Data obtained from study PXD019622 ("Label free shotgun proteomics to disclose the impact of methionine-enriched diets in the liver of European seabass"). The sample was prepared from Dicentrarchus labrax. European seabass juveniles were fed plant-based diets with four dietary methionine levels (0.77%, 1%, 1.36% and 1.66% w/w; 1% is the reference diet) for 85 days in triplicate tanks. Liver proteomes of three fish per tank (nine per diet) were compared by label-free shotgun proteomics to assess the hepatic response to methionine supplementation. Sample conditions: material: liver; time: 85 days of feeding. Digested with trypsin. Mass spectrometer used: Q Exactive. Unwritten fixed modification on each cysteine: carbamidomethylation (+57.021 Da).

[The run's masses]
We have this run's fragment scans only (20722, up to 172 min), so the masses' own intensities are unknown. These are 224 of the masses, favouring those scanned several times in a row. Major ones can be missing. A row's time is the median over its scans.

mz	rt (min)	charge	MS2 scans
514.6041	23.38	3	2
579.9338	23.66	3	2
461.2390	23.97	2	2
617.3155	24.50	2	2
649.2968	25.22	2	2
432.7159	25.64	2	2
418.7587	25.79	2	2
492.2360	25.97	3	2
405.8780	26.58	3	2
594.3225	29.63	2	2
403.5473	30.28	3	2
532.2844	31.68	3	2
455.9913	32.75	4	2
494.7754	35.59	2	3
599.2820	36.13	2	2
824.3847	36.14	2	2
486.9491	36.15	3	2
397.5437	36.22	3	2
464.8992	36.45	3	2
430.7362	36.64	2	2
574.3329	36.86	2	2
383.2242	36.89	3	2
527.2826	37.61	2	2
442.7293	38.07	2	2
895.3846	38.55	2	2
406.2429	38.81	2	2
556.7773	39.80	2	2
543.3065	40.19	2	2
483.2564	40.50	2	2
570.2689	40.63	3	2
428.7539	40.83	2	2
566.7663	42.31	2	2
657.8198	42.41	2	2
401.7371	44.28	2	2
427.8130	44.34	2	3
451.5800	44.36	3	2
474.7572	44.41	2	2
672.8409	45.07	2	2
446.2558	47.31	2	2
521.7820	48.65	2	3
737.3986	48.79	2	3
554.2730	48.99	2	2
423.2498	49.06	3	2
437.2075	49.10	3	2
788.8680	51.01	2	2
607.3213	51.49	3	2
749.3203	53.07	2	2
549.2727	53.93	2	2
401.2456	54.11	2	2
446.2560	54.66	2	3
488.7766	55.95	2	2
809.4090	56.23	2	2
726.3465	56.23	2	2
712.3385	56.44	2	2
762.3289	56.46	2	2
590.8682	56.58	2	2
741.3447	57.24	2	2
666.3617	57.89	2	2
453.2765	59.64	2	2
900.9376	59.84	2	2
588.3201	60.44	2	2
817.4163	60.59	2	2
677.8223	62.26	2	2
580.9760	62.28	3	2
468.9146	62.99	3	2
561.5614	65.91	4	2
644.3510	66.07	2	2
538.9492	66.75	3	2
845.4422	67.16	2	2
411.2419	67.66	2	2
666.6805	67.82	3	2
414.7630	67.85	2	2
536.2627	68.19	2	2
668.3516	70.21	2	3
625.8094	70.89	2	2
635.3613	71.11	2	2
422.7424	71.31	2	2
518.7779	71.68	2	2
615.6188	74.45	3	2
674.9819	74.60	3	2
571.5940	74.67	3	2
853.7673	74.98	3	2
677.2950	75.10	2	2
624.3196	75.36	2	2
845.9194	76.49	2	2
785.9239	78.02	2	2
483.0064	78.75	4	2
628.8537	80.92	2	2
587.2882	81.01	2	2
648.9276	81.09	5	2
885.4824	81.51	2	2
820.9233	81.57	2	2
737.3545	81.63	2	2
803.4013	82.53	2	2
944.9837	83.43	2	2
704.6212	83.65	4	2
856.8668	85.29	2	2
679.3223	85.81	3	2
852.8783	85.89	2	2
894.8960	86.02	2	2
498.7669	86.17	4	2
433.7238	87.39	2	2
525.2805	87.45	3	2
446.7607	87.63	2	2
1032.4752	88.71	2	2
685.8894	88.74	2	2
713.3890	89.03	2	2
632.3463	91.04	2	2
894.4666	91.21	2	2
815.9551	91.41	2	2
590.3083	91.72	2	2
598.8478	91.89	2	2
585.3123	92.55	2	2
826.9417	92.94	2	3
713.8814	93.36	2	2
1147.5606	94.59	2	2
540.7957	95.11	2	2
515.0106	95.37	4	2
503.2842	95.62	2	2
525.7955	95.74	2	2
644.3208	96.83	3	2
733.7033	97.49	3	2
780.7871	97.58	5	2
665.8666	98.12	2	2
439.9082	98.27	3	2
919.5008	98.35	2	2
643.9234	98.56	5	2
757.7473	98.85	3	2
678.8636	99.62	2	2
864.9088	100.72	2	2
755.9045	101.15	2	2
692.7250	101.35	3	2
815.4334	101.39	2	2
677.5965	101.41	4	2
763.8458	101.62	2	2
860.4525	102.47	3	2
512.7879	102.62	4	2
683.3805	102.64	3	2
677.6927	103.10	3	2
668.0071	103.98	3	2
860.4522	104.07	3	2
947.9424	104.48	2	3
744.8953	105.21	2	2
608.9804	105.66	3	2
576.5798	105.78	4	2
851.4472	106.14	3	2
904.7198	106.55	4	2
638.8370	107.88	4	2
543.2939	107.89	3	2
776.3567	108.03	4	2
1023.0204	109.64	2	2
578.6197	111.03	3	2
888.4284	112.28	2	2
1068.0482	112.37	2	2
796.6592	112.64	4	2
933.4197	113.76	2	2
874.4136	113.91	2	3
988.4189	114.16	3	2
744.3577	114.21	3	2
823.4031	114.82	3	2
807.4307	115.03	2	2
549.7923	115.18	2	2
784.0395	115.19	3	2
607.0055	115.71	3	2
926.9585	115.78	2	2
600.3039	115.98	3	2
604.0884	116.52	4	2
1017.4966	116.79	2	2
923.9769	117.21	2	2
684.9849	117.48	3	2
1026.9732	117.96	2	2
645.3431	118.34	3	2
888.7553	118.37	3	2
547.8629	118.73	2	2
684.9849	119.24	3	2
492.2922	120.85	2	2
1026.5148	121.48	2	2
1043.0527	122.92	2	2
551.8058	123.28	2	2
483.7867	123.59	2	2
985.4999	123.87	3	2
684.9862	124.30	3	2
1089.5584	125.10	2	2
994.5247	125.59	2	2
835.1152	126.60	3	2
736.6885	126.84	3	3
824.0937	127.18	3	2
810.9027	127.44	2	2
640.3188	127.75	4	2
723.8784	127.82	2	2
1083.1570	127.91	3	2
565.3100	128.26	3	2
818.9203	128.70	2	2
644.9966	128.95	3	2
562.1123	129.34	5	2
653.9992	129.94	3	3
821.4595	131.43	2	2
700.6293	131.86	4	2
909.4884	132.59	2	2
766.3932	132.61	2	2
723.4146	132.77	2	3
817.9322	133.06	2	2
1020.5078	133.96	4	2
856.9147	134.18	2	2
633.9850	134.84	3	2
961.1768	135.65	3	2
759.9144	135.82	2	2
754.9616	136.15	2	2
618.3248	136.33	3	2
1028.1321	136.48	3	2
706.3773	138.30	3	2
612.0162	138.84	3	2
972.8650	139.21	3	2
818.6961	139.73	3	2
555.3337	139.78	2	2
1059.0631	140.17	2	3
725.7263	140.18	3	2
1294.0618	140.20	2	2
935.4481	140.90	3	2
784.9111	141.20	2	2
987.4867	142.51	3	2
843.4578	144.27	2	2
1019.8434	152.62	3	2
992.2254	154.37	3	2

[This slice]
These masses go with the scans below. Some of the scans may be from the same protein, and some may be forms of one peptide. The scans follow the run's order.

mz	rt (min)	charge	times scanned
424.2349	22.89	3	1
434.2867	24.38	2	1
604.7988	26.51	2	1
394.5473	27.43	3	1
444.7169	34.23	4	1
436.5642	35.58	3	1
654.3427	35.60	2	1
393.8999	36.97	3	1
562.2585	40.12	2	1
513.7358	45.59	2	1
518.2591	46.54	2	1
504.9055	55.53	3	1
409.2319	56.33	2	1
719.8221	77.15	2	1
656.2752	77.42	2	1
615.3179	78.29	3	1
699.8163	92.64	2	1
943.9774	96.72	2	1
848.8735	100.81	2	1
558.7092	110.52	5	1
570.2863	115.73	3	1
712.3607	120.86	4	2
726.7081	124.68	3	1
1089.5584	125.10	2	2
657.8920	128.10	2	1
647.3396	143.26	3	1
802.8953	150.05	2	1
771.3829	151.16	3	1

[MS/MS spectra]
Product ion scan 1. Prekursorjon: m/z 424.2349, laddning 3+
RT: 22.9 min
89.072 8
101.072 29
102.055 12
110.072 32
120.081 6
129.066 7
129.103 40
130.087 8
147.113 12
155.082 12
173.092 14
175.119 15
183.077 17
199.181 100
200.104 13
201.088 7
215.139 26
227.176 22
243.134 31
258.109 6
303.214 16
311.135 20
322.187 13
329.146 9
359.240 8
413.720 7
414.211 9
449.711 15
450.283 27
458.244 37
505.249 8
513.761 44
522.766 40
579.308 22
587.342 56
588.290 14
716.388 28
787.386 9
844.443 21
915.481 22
Call: LLEAQEHFRK 99%
Ion assignments:
199.181	a2
587.342	y4
513.761	y8-H2O^2
522.766	y8^2
129.103	y1-H2O
458.244	y7^2
110.072	H immonium
243.134	LE internal
101.072	Q immonium
716.388	y5
450.283	y3
215.139	LE-CO internal
227.176	b2
915.481	y7
579.308	y9^2
844.443	y6
311.135	EAQ-H2O internal
183.077	EA-H2O internal
303.214	y2
173.092	EA-CO internal
200.104	AQ internal
102.055	E immonium
147.113	y1
414.211	y6-NH3^2
329.146	EAQ internal
130.087	y1-NH3
413.720	y6-H2O^2
201.088	EA internal
258.109	QE internal
120.081	F immonium

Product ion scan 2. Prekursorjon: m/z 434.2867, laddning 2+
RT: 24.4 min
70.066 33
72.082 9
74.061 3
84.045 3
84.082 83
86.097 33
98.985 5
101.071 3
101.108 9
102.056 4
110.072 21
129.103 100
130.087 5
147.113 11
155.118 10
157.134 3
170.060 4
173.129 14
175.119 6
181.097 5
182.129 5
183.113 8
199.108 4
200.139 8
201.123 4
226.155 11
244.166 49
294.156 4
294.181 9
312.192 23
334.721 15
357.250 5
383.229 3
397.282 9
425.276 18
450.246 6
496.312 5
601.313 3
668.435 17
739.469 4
Call: KAPTLLPK 98%
Ion assignments:
129.103	y1-H2O
84.082	K-NH3 immonium
244.166	y2
70.066	P immonium
86.097	L/I immonium
312.192	PTL internal
425.276	PTLL internal
668.435	y6
334.721	y6^2
147.113	y1
226.155	y2-H2O
294.181	PTL-H2O internal
101.108	a1
200.139	b2
183.113	b2-NH3
357.250	y3
130.087	y1-NH3
182.129	b2-H2O
739.469	y7
383.229	APTL internal
74.061	T immonium

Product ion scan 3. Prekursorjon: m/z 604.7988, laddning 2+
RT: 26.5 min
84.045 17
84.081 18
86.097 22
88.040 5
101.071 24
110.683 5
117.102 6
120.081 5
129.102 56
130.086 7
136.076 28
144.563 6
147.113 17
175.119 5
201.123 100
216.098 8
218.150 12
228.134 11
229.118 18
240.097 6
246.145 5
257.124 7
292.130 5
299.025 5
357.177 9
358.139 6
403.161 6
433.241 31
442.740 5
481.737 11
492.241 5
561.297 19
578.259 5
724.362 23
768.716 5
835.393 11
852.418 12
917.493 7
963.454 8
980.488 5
Call: DIQQYQSQAK 99%
Ion assignments:
201.123	a2
129.102	y1-H2O
433.241	y4
136.076	Y immonium
101.071	Q immonium
724.362	y6
86.097	L/I immonium
561.297	y5
84.081	K-NH3 immonium
229.118	b2
147.113	y1
84.045	Q-NH3 immonium
852.418	y7
218.150	y2
481.737	y8-H2O^2
835.393	y7-NH3
357.177	b3
963.454	y8-NH3
216.098	QS internal
257.124	QQ internal
130.086	y1-NH3
88.040	a1
292.130	QY internal

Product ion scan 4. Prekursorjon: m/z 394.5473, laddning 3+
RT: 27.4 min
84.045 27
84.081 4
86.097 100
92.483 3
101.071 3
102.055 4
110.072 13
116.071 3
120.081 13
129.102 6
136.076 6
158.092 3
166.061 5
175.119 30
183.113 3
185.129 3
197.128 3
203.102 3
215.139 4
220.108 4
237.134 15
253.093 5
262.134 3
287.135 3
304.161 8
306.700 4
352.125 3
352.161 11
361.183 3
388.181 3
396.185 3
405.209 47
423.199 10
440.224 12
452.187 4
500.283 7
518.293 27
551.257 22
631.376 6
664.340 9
Call: VHDAQLLTER 99%
Ion assignments:
86.097	L/I immonium
405.209	y3
175.119	y1
84.045	E-H2O immonium
518.293	y4
551.257	b5
237.134	b2
110.072	H immonium
352.161	b3
423.199	b4
664.340	b6
304.161	y2
500.283	y4-H2O
631.376	y5
253.093	HD internal
452.187	HDAQ internal
215.139	LT internal
102.055	E immonium
101.071	Q immonium
197.128	LT-H2O internal
388.181	y3-NH3
158.092	y1-NH3
287.135	y2-NH3

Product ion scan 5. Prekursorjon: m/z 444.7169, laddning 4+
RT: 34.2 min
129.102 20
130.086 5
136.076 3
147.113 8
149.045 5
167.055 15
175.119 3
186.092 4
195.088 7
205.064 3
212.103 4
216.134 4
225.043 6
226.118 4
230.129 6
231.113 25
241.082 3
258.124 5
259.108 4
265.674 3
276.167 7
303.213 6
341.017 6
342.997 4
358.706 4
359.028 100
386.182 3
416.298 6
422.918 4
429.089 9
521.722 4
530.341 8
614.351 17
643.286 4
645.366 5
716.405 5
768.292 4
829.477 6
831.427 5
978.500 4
Call: QFQEAGHFDADNIRK 99%
Ion assignments:
129.102	y1-H2O
147.113	y1
530.341	y4
303.213	y2
416.298	y3
716.405	y6
130.086	y1-NH3
831.427	y7
645.366	y5
258.124	b2-H2O
978.500	y8
259.108	b2-NH3
358.706	y6^2
643.286	b6-H2O
521.722	b9-H2O^2
265.674	y4^2
386.182	b3-H2O

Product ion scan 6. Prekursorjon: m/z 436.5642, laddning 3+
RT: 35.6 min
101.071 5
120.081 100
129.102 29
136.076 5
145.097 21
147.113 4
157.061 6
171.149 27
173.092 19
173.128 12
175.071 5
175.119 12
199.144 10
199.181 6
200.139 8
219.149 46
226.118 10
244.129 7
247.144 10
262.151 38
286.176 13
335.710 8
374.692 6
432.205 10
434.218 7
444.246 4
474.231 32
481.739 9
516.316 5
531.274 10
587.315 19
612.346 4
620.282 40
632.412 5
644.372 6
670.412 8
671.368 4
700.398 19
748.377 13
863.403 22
Call: FVVVDKGEVCR 99%
Ion assignments:
120.081	F immonium
219.149	a2
620.282	y5
171.149	VV-CO internal
863.403	y7
748.377	y6
175.119	y1
531.274	y9^2
432.205	y7^2
247.144	b2
199.144	VV internal
481.739	y8^2
434.218	y3
244.129	DK internal
374.692	y6^2
Further peaks fit a co-eluting peptide: TAILPDSR (2+, m/z 436.75): b2 173.092, y2 262.151, b3 286.176, y4 474.231, y5 587.315, y6 700.398

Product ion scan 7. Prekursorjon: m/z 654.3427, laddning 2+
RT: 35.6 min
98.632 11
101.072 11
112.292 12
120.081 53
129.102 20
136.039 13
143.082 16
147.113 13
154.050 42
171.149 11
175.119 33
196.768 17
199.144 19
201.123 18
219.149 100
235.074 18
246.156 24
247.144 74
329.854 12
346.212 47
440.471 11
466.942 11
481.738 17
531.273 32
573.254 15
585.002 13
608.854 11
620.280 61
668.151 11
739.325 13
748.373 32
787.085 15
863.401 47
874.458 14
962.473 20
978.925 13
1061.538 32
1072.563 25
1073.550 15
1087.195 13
Same neutral mass as scan 6, at another charge and at about the same time. Shared peaks include that scan's b2, y1, y5, y6, y7, y8^2 and y9^2.
Call: FVVVDKGEVCR 99%
Ion assignments:
219.149	a2
247.144	b2
620.280	y5
120.081	F immonium
863.401	y7
346.212	b3
175.119	y1
1061.538	y9
531.273	y9^2
748.373	y6
962.473	y8
199.144	VV internal
481.738	y8^2
874.458	b8
171.149	VV-CO internal

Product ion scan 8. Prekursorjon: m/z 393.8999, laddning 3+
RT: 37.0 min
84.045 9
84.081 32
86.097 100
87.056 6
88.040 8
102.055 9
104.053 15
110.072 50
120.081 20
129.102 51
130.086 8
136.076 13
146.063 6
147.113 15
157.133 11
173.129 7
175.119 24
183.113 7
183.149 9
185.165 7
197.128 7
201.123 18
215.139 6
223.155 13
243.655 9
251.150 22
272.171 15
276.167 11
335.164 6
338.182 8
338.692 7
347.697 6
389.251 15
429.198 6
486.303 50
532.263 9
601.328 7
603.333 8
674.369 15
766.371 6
Call: HLSLKDPLTR 99%
Ion assignments:
86.097	L/I immonium
486.303	y4
110.072	H immonium
84.081	K-NH3 immonium
175.119	y1
251.150	b2
201.123	LS internal
389.251	y3
223.155	a2
276.167	y2
243.655	y4^2
88.040	D immonium
338.182	b3
601.328	y5
197.128	LT-H2O internal
173.129	LS-CO internal
338.692	b6-H2O^2
183.113	LS-H2O internal
347.697	b6^2
215.139	LT internal

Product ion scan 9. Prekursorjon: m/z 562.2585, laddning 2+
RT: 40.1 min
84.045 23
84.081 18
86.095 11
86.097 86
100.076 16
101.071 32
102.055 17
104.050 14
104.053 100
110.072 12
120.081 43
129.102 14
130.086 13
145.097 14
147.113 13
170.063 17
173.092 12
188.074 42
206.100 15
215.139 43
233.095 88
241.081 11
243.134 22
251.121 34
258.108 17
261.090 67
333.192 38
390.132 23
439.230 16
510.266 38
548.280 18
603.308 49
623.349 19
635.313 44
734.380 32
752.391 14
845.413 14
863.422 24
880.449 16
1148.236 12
Call: MEEVSSQWK 99%
Ion assignments:
104.053	M immonium
233.095	a2
261.090	b2
635.313	y5
333.192	y2
101.071	Q immonium
734.380	y6
863.422	y7
390.132	b3
84.045	E-H2O immonium
84.081	K-NH3 immonium
548.280	y4
102.055	E immonium
845.413	y7-H2O
129.102	y1-H2O
147.113	y1
130.086	y1-NH3
Further peaks fit a co-eluting peptide: LEQEIATYR (2+, m/z 561.79): b2 243.134, y3 439.230, y4 510.266, y5 623.349, y6 752.391, y7 880.449

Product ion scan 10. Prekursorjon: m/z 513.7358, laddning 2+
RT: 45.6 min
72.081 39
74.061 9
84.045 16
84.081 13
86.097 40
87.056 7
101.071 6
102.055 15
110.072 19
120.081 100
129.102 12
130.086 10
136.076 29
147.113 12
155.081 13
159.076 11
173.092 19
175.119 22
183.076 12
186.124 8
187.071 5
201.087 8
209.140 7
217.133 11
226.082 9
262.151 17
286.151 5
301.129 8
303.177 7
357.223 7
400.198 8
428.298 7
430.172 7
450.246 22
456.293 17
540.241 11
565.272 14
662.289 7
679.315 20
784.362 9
Call: EAFNDFQR 99%
Ion assignments:
120.081	F immonium
175.119	y1
450.246	y3
679.315	y5
173.092	a2
84.045	E-H2O immonium
102.055	a1
565.272	y4
183.076	b2-H2O
201.087	b2
87.056	N immonium
303.177	y2
662.289	y5-NH3
101.071	Q immonium
286.151	y2-NH3

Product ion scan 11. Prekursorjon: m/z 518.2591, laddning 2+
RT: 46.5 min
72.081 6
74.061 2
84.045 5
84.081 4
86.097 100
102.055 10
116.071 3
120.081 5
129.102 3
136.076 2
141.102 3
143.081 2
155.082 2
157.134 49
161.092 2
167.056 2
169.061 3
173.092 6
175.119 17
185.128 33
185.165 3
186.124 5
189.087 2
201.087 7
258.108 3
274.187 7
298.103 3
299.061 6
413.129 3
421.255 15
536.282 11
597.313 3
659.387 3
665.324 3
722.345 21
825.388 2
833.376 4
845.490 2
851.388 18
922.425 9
Call: LAEGEDFVR 99%
Ion assignments:
86.097	L/I immonium
157.134	a2
185.128	b2
722.345	y6
851.388	y7
175.119	y1
421.255	y3
536.282	y4
102.055	E immonium
922.425	y8
274.187	y2
201.087	AE internal
173.092	AE-CO internal
72.081	V immonium
84.045	E-H2O immonium
120.081	F immonium
833.376	y7-H2O
258.108	AEG internal
665.324	y5

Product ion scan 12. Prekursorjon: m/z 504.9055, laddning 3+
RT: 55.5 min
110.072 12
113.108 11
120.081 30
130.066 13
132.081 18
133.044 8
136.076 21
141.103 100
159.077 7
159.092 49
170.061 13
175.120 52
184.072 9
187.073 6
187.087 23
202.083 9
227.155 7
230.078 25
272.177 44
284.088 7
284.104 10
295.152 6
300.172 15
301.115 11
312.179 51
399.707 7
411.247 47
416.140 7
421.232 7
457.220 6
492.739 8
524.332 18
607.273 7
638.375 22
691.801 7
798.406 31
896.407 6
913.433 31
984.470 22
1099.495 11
Call: LWNDADCNLVHR 99%
Ion assignments:
175.120	y1
312.179	y2
159.092	W immonium
411.247	y3
272.177	a2
798.406	y6
913.433	y7
230.078	ND internal
984.470	y8
638.375	y5
524.332	y4
300.172	b2
110.072	H immonium
1099.495	y9
301.115	NDA internal
202.083	ND-CO internal
492.739	y8^2
133.044	C(cam) immonium
691.801	y11-NH3^2
607.273	y10^2
159.077	DA-CO internal
399.707	y6^2
416.140	NDAD internal
187.073	DA internal
457.220	y7^2
295.152	y2-NH3
896.407	y7-NH3

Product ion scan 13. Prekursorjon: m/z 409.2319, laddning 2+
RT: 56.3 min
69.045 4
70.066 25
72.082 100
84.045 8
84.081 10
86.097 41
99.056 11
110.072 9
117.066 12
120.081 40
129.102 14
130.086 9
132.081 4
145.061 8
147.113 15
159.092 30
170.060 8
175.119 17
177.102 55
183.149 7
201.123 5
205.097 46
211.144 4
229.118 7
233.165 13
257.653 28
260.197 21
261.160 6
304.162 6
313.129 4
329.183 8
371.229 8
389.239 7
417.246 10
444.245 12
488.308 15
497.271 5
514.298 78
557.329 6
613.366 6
Call: GFVPLER 99%
Ion assignments:
72.082	V immonium
514.298	b5
177.102	a2
205.097	b2
86.097	L/I immonium
120.081	F immonium
257.653	y4^2
70.066	P immonium
175.119	y1
417.246	y3
84.045	E-H2O immonium
183.149	PL-CO internal
613.366	y5
304.162	b3
497.271	y4-NH3
211.144	PL internal

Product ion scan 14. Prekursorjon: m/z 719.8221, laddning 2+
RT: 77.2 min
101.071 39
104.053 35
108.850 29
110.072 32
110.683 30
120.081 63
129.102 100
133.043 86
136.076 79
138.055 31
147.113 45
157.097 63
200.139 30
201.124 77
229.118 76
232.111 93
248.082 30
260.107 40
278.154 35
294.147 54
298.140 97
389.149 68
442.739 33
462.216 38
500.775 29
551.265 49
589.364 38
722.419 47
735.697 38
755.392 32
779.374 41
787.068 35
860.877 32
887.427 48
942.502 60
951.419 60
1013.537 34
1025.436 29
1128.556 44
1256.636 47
Call: VECVGDDIAWM(ox)K 98%
Ion assignments:
129.102	y1-H2O
133.043	C(cam) immonium
201.124	a2
229.118	b2
389.149	b3
951.419	y8
294.147	y2
551.265	y4
887.427	y8-CH4SO
147.113	y1
779.374	y6
462.216	y3-H2O
104.053	M immonium

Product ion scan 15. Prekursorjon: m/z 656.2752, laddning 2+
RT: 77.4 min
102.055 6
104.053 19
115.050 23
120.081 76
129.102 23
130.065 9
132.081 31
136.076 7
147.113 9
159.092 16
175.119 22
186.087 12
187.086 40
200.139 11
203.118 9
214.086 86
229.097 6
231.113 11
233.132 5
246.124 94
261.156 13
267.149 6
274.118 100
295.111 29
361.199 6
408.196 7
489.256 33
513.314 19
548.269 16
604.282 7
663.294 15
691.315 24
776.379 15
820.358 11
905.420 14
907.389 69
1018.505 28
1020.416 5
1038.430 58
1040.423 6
Call: SWMSESDWQR 99%
Ion assignments:
274.118	b2
246.124	a2
907.389	y7
1038.430	y8
489.256	y3
691.315	y5
175.119	y1
104.053	M immonium
159.092	W immonium
820.358	y6
604.282	y4
102.055	E immonium
1020.416	y8-H2O

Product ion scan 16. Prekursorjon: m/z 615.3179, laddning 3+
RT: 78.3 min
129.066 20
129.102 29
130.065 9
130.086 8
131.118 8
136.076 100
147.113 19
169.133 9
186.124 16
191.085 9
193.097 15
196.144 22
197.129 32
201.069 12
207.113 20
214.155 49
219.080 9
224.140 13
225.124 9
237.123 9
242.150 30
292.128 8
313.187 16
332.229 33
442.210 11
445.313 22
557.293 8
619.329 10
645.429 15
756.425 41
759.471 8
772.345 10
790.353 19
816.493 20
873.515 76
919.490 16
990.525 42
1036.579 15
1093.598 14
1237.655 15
Call: QIMSFGSGYGGNSLLGKK 99%
Ion assignments:
136.076	Y immonium
873.515	y9
214.155	a2
332.229	y3
242.150	b2
129.102	y1-H2O
445.313	y4
816.493	y8
147.113	y1
790.353	b8-H2O
186.124	GK internal
1237.655	y13
1036.579	y10
645.429	y6
1093.598	y11
224.140	b2-H2O
201.069	MS-H2O internal
442.210	b4-H2O
619.329	y13^2
191.085	MS-CO internal
225.124	b2-NH3
219.080	MS internal
292.128	SFG internal
130.086	y1-NH3
759.471	y7

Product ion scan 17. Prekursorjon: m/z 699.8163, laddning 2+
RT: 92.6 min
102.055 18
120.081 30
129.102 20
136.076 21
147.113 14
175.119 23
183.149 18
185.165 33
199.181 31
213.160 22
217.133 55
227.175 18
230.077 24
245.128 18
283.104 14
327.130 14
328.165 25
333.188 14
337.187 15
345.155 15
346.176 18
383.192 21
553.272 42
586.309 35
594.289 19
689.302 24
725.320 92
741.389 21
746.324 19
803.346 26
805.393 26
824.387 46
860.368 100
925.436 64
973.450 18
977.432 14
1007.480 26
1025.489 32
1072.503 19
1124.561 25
Call: DNPFTVGDSFGSR 99%
Ion assignments:
725.320	y7
925.436	y9
824.387	y8
553.272	y5
120.081	F immonium
328.165	PFT-H2O internal
230.077	b2
175.119	y1
1072.503	y10
346.176	PFT internal
327.130	b3

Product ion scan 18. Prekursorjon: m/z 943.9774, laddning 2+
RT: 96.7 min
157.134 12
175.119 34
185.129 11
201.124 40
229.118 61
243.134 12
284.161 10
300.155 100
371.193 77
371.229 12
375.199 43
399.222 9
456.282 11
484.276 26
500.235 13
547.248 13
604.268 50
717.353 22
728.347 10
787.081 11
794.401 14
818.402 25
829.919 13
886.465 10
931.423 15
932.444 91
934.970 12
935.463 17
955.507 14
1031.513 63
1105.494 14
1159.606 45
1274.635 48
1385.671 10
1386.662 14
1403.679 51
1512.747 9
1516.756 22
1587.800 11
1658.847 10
Call: DLAALEDKVNTLGGDAER 99%
Ion assignments:
300.155	b3
932.444	y9
371.193	b4
1031.513	y10
229.118	b2
1403.679	y13
604.268	y6
1274.635	y12
1159.606	y11
375.199	y3
201.124	a2
175.119	y1
484.276	b5
818.402	y8
717.353	y7
1516.756	y14
935.463	prec-NH3^2
955.507	b9
794.401	y15^2
1386.662	y13-NH3
547.248	y5
829.919	y16^2
243.134	LE internal
157.134	LA-CO internal
934.970	prec-H2O^2
185.129	LA internal
456.282	a5
1587.800	y15
1658.847	y16
728.347	b7
1385.671	y13-H2O
886.465	y17^2
1512.747	b15

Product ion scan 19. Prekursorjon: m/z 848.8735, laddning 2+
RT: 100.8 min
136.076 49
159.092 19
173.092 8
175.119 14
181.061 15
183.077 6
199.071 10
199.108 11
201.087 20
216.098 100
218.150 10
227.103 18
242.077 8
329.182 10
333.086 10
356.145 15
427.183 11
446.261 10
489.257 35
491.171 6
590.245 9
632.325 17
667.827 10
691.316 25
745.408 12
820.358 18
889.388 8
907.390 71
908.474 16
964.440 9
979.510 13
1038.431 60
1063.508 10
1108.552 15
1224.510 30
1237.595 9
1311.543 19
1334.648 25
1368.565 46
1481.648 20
Compared with scan 15, this peptide measures about 385.20 Da heavier. Recurring here: scan 15's y1, y3, y5, y6, y7 and y8.
Call: SQLGSWMSESDWQR 99%
Ion assignments:
216.098	b2
907.390	y7
1038.431	y8
1368.565	y11
489.257	y3
1224.510	y9
691.316	y5
1481.648	y12
159.092	W immonium
1311.543	y10
820.358	y6
175.119	y1
199.071	b2-NH3
329.182	b3
889.388	y7-H2O

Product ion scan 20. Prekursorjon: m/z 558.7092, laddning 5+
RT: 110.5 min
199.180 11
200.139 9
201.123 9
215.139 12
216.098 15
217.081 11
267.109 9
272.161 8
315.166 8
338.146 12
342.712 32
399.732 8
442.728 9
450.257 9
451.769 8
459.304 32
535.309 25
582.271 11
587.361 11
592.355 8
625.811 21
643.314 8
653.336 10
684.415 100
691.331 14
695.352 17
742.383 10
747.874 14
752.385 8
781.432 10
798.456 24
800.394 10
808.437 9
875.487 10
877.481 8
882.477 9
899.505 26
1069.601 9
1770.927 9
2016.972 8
Call: IAKDEGWLAEHMLILGITNPQGVKR 90%
Ion assignments:
684.415	y6
342.712	y6^2
459.304	y4
899.505	y8
535.309	y10^2
798.456	y7
625.811	b11^2
216.098	TN internal
691.331	b12^2
747.874	b13^2
338.146	AEH internal
215.139	IT internal
587.361	y5
800.394	b7
781.432	y7-NH3
200.139	AK internal
1069.601	y10
267.109	EH internal
450.257	y8^2
882.477	y8-NH3
315.166	AKD internal
272.161	GIT internal
399.732	y7^2

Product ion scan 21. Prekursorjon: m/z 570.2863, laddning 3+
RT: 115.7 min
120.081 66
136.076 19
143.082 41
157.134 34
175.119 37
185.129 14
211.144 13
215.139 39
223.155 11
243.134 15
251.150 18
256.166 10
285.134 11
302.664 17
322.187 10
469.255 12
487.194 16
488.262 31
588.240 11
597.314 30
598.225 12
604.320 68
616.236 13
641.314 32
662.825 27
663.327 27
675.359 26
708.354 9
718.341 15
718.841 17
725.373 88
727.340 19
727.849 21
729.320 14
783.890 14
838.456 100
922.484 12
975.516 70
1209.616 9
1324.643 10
Call: AALEDSFHLQQFFR 99%
Ion assignments:
838.456	y6
725.373	y5
975.516	y7
120.081	F immonium
143.082	b2
215.139	LE-CO internal
175.119	y1
157.134	AL-CO internal
488.262	y7^2
597.314	y4
663.327	y10^2 isotope
662.825	y10^2
727.849	y11^2 isotope
727.340	y11^2
251.150	HL internal
718.841	y11-H2O^2 isotope
487.194	DSFH internal
718.341	y11-H2O^2
243.134	LE internal
783.890	y12^2
185.129	AL internal
469.255	y3
223.155	HL-CO internal
285.134	FH internal
322.187	y2
256.166	b3
1324.643	y10
1209.616	y9

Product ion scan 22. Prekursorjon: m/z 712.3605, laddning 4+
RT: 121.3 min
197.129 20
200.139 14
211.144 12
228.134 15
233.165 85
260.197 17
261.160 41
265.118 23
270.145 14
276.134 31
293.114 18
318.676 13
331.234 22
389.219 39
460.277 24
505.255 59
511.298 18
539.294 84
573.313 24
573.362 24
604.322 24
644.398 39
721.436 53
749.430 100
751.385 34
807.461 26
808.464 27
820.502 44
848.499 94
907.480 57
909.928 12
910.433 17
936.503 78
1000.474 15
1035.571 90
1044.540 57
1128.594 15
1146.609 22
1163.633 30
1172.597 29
Call: RPEGVPLVYESFNWQHGVFVGAAMR 90%
Ion assignments:
749.430	b7
848.499	b8
539.294	b5
505.255	y5
907.480	y9
1044.540	y10
721.436	a7
820.502	a8
751.385	y7
1172.597	y11
604.322	y6
511.298	a5
910.433	y16-NH3^2 isotope
228.134	VGA internal
318.676	b6^2
909.928	y16-NH3^2

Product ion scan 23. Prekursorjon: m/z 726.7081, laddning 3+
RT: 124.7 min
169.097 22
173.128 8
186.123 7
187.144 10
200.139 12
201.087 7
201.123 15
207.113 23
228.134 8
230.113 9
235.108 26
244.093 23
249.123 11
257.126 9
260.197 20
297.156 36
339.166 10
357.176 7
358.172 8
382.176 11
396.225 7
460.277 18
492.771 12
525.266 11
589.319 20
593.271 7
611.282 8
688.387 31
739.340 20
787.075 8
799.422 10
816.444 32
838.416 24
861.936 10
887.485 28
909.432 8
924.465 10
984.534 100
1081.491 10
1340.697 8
Call: AYFTQQVGADLPAQVEAELK 99%
Ion assignments:
984.534	y9
297.156	PAQ internal
816.444	y7
688.387	y6
887.485	y8
235.108	b2
838.416	b7
244.093	GAD internal
207.113	a2
169.097	PA internal
739.340	b6
589.319	y5
260.197	y2
460.277	y4
200.139	QV-CO internal
492.771	y9^2
525.266	PAQVE internal
249.123	FT internal
382.176	b3
799.422	y7-NH3
1081.491	b10
339.166	QVE-H2O internal
257.126	QQ internal
230.113	TQ internal
611.282	b5
1340.697	y13
228.134	QV internal
358.172	TQQ internal
396.225	PAQV internal
593.271	b5-H2O
201.087	EA internal
357.176	QVE internal

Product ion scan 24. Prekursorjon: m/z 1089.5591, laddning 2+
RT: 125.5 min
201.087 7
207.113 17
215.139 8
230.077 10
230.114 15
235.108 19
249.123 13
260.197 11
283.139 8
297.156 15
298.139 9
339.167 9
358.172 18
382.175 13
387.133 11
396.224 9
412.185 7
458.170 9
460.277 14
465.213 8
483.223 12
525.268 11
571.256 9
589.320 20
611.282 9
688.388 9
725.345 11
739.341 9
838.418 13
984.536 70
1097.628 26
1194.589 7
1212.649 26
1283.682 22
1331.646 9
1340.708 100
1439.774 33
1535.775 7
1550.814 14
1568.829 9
Same neutral mass as scan 23, in a different charge state. Recurring here: scan 23's b5, b6, y2, y4, y5, y6, y9 and y13.
Call: AYFTQQVGADLPAQVEAELK 99%
Ion assignments:
1340.708	y13
984.536	y9
1439.774	y14
1097.628	y10
1212.649	y11
1283.682	y12
589.320	y5
235.108	b2
358.172	TQQ internal
207.113	a2
230.114	TQ internal
297.156	PAQ internal
1550.814	y15-NH3
460.277	y4
249.123	FT internal
382.175	b3
483.223	b4
525.268	PAQVE internal
260.197	y2
739.341	b6
611.282	b5
396.224	PAQV internal
688.388	y6
465.213	b4-H2O
201.087	EA internal
1194.589	b11
412.185	YFT internal

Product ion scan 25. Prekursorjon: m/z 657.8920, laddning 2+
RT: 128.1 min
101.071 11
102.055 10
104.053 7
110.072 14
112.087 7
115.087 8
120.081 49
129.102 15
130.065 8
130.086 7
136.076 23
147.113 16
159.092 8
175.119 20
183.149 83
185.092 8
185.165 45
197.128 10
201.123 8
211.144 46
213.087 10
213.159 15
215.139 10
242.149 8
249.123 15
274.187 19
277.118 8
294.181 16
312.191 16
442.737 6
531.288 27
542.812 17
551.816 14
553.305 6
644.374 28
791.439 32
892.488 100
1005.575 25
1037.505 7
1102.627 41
Call: VLPIAQAYQALK 90%
Ion assignments:
892.488	y8
185.165	a2
1102.627	y10
1005.575	y9
136.076	Y immonium
147.113	y1
129.102	y1-H2O
213.159	b2
551.816	y10^2
101.071	Q immonium
130.086	y1-NH3

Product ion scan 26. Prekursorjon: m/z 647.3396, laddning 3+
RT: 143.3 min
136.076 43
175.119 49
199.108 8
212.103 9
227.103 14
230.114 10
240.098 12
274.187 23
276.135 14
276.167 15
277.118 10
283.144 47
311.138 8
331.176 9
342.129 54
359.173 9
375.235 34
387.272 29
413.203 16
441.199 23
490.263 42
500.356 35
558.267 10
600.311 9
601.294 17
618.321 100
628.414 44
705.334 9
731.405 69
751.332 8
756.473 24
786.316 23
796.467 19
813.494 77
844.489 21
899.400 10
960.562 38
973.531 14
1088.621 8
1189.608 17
Call: AGTFQAFEQFGQQLLVR 99%
Ion assignments:
813.494	y7
175.119	y1
628.414	y5
960.562	y8
500.356	y4
387.272	y3
756.473	y6
274.187	y2
796.467	y7-NH3
558.267	b6-H2O
230.114	b3
359.173	b4-H2O
705.334	b7-H2O
212.103	b3-H2O
1088.621	y9

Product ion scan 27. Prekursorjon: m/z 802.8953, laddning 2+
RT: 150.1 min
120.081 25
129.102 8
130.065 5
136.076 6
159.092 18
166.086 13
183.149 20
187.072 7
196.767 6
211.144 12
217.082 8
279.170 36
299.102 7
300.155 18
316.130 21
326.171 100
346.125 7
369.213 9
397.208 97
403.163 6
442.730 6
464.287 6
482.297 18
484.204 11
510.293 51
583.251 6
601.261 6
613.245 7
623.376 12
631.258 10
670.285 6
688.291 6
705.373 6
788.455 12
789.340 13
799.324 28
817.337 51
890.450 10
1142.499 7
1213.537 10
Call: WESEEGVPIDAIIF 99%
Ion assignments:
326.171	PID internal
397.208	PIDA internal
510.293	PIDAI internal
817.337	b7
279.170	y2
799.324	b7-H2O
120.081	F immonium
316.130	b2
300.155	IDA internal
159.092	W immonium
166.086	y1
789.340	a7
788.455	y7
623.376	PIDAII internal
1213.537	b11
346.125	ESE internal
1142.499	b10
403.163	b3

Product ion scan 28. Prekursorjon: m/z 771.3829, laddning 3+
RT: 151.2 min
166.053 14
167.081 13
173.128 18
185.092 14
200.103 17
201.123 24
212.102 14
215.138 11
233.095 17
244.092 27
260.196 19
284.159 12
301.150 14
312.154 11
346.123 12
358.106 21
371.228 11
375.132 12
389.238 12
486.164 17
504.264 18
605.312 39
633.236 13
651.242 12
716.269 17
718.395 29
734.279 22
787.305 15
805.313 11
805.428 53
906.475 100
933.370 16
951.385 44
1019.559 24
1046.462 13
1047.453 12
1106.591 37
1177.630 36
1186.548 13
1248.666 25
Call: EMDQFTAQIAASITSLTDELK 99%
Ion assignments:
906.475	y8
805.428	y7
951.385	b8
605.312	y5
1106.591	y10
1177.630	y11
718.395	y6
244.092	DQ internal
1248.666	y12
1019.559	y9
201.123	SI internal
734.279	b6-H2O
358.106	b3-H2O
260.196	y2
504.264	y4
173.128	SI-CO internal
233.095	a2
486.164	b4-H2O
200.103	AQ internal
933.370	b8-H2O
301.150	TAQ internal
633.236	b5-H2O
1046.462	b9-H2O
389.238	y3
346.123	TDE internal
375.132	MDQ internal
651.242	b5
215.138	IT internal
371.228	y3-H2O
805.313	b7-H2O

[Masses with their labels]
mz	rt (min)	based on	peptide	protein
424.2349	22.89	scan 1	LLEAQEHFRK	sptan1
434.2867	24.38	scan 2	KAPTLLPK	pck2
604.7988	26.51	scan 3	DIQQYQSQAK	sec22bb
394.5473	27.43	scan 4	VHDAQLLTER	dars1
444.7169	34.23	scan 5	QFQEAGHFDADNIRK	sptan1
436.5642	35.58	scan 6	FVVVDKGEVCR	stbd1
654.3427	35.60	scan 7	FVVVDKGEVCR	stbd1
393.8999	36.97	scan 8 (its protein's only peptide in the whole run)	HLSLKDPLTR	Dila-DAA (rests on one peptide)
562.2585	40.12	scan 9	MEEVSSQWK	sptan1
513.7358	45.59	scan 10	EAFNDFQR	phkb
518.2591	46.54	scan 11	LAEGEDFVR	pck2
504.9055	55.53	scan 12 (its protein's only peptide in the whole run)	LWNDADCNLVHR	asgrl1 (rests on one peptide)
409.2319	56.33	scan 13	GFVPLER	stbd1
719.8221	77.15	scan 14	VECVGDDIAWM(ox)K	pck2
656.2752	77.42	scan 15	SWMSESDWQR	pck2
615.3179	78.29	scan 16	QIMSFGSGYGGNSLLGKK	pck2
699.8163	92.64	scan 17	DNPFTVGDSFGSR	arfgap2
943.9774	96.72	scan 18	DLAALEDKVNTLGGDAER	sptan1
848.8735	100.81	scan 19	SQLGSWMSESDWQR	pck2
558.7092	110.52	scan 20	IAKDEGWLAEHMLILGITNPQGVKR	pck2
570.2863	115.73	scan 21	AALEDSFHLQQFFR	sptan1
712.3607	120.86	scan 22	RPEGVPLVYESFNWQHGVFVGAAMR	pck2
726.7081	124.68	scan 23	AYFTQQVGADLPAQVEAELK	pck2
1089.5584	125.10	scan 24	AYFTQQVGADLPAQVEAELK	pck2
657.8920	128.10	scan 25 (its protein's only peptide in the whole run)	VLPIAQAYQALK	Tripartite motif containing 46a (A0A8P4KFL1) (rests on one peptide)
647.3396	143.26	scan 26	AGTFQAFEQFGQQLLVR	sptan1
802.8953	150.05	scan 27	WESEEGVPIDAIIF	pck2
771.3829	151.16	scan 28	EMDQFTAQIAASITSLTDELK	stbd1

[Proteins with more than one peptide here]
- Scans 1, 5, 9, 18, 21 and 26: 6 peptides of Spectrin alpha chain, non-erythrocytic 1 (sptan1, A0A8C4ER16). These scans cover residues 303-320, 567-580, 653-661, 743-757, 1394-1410 and 2086-2095 of its 2479 residues.
- Scans 2, 11, 14, 15, 16, 19, 20, 22, 23, 24 and 27: 10 peptides of phosphoenolpyruvate carboxykinase (GTP) (pck2, A0A8C4DW15). These scans cover residues 140-153, 213-221, 257-274, 284-308, 335-346, 449-462, 466-490, 533-540 and 628-647 of its 655 residues.
- Scans 6, 7, 13 and 28: 3 peptides of Starch-binding domain-containing protein 1 (stbd1, A0A8C4GWW7). These scans cover residues 879-899, 1072-1078 and 1100-1110 of its 1136 residues.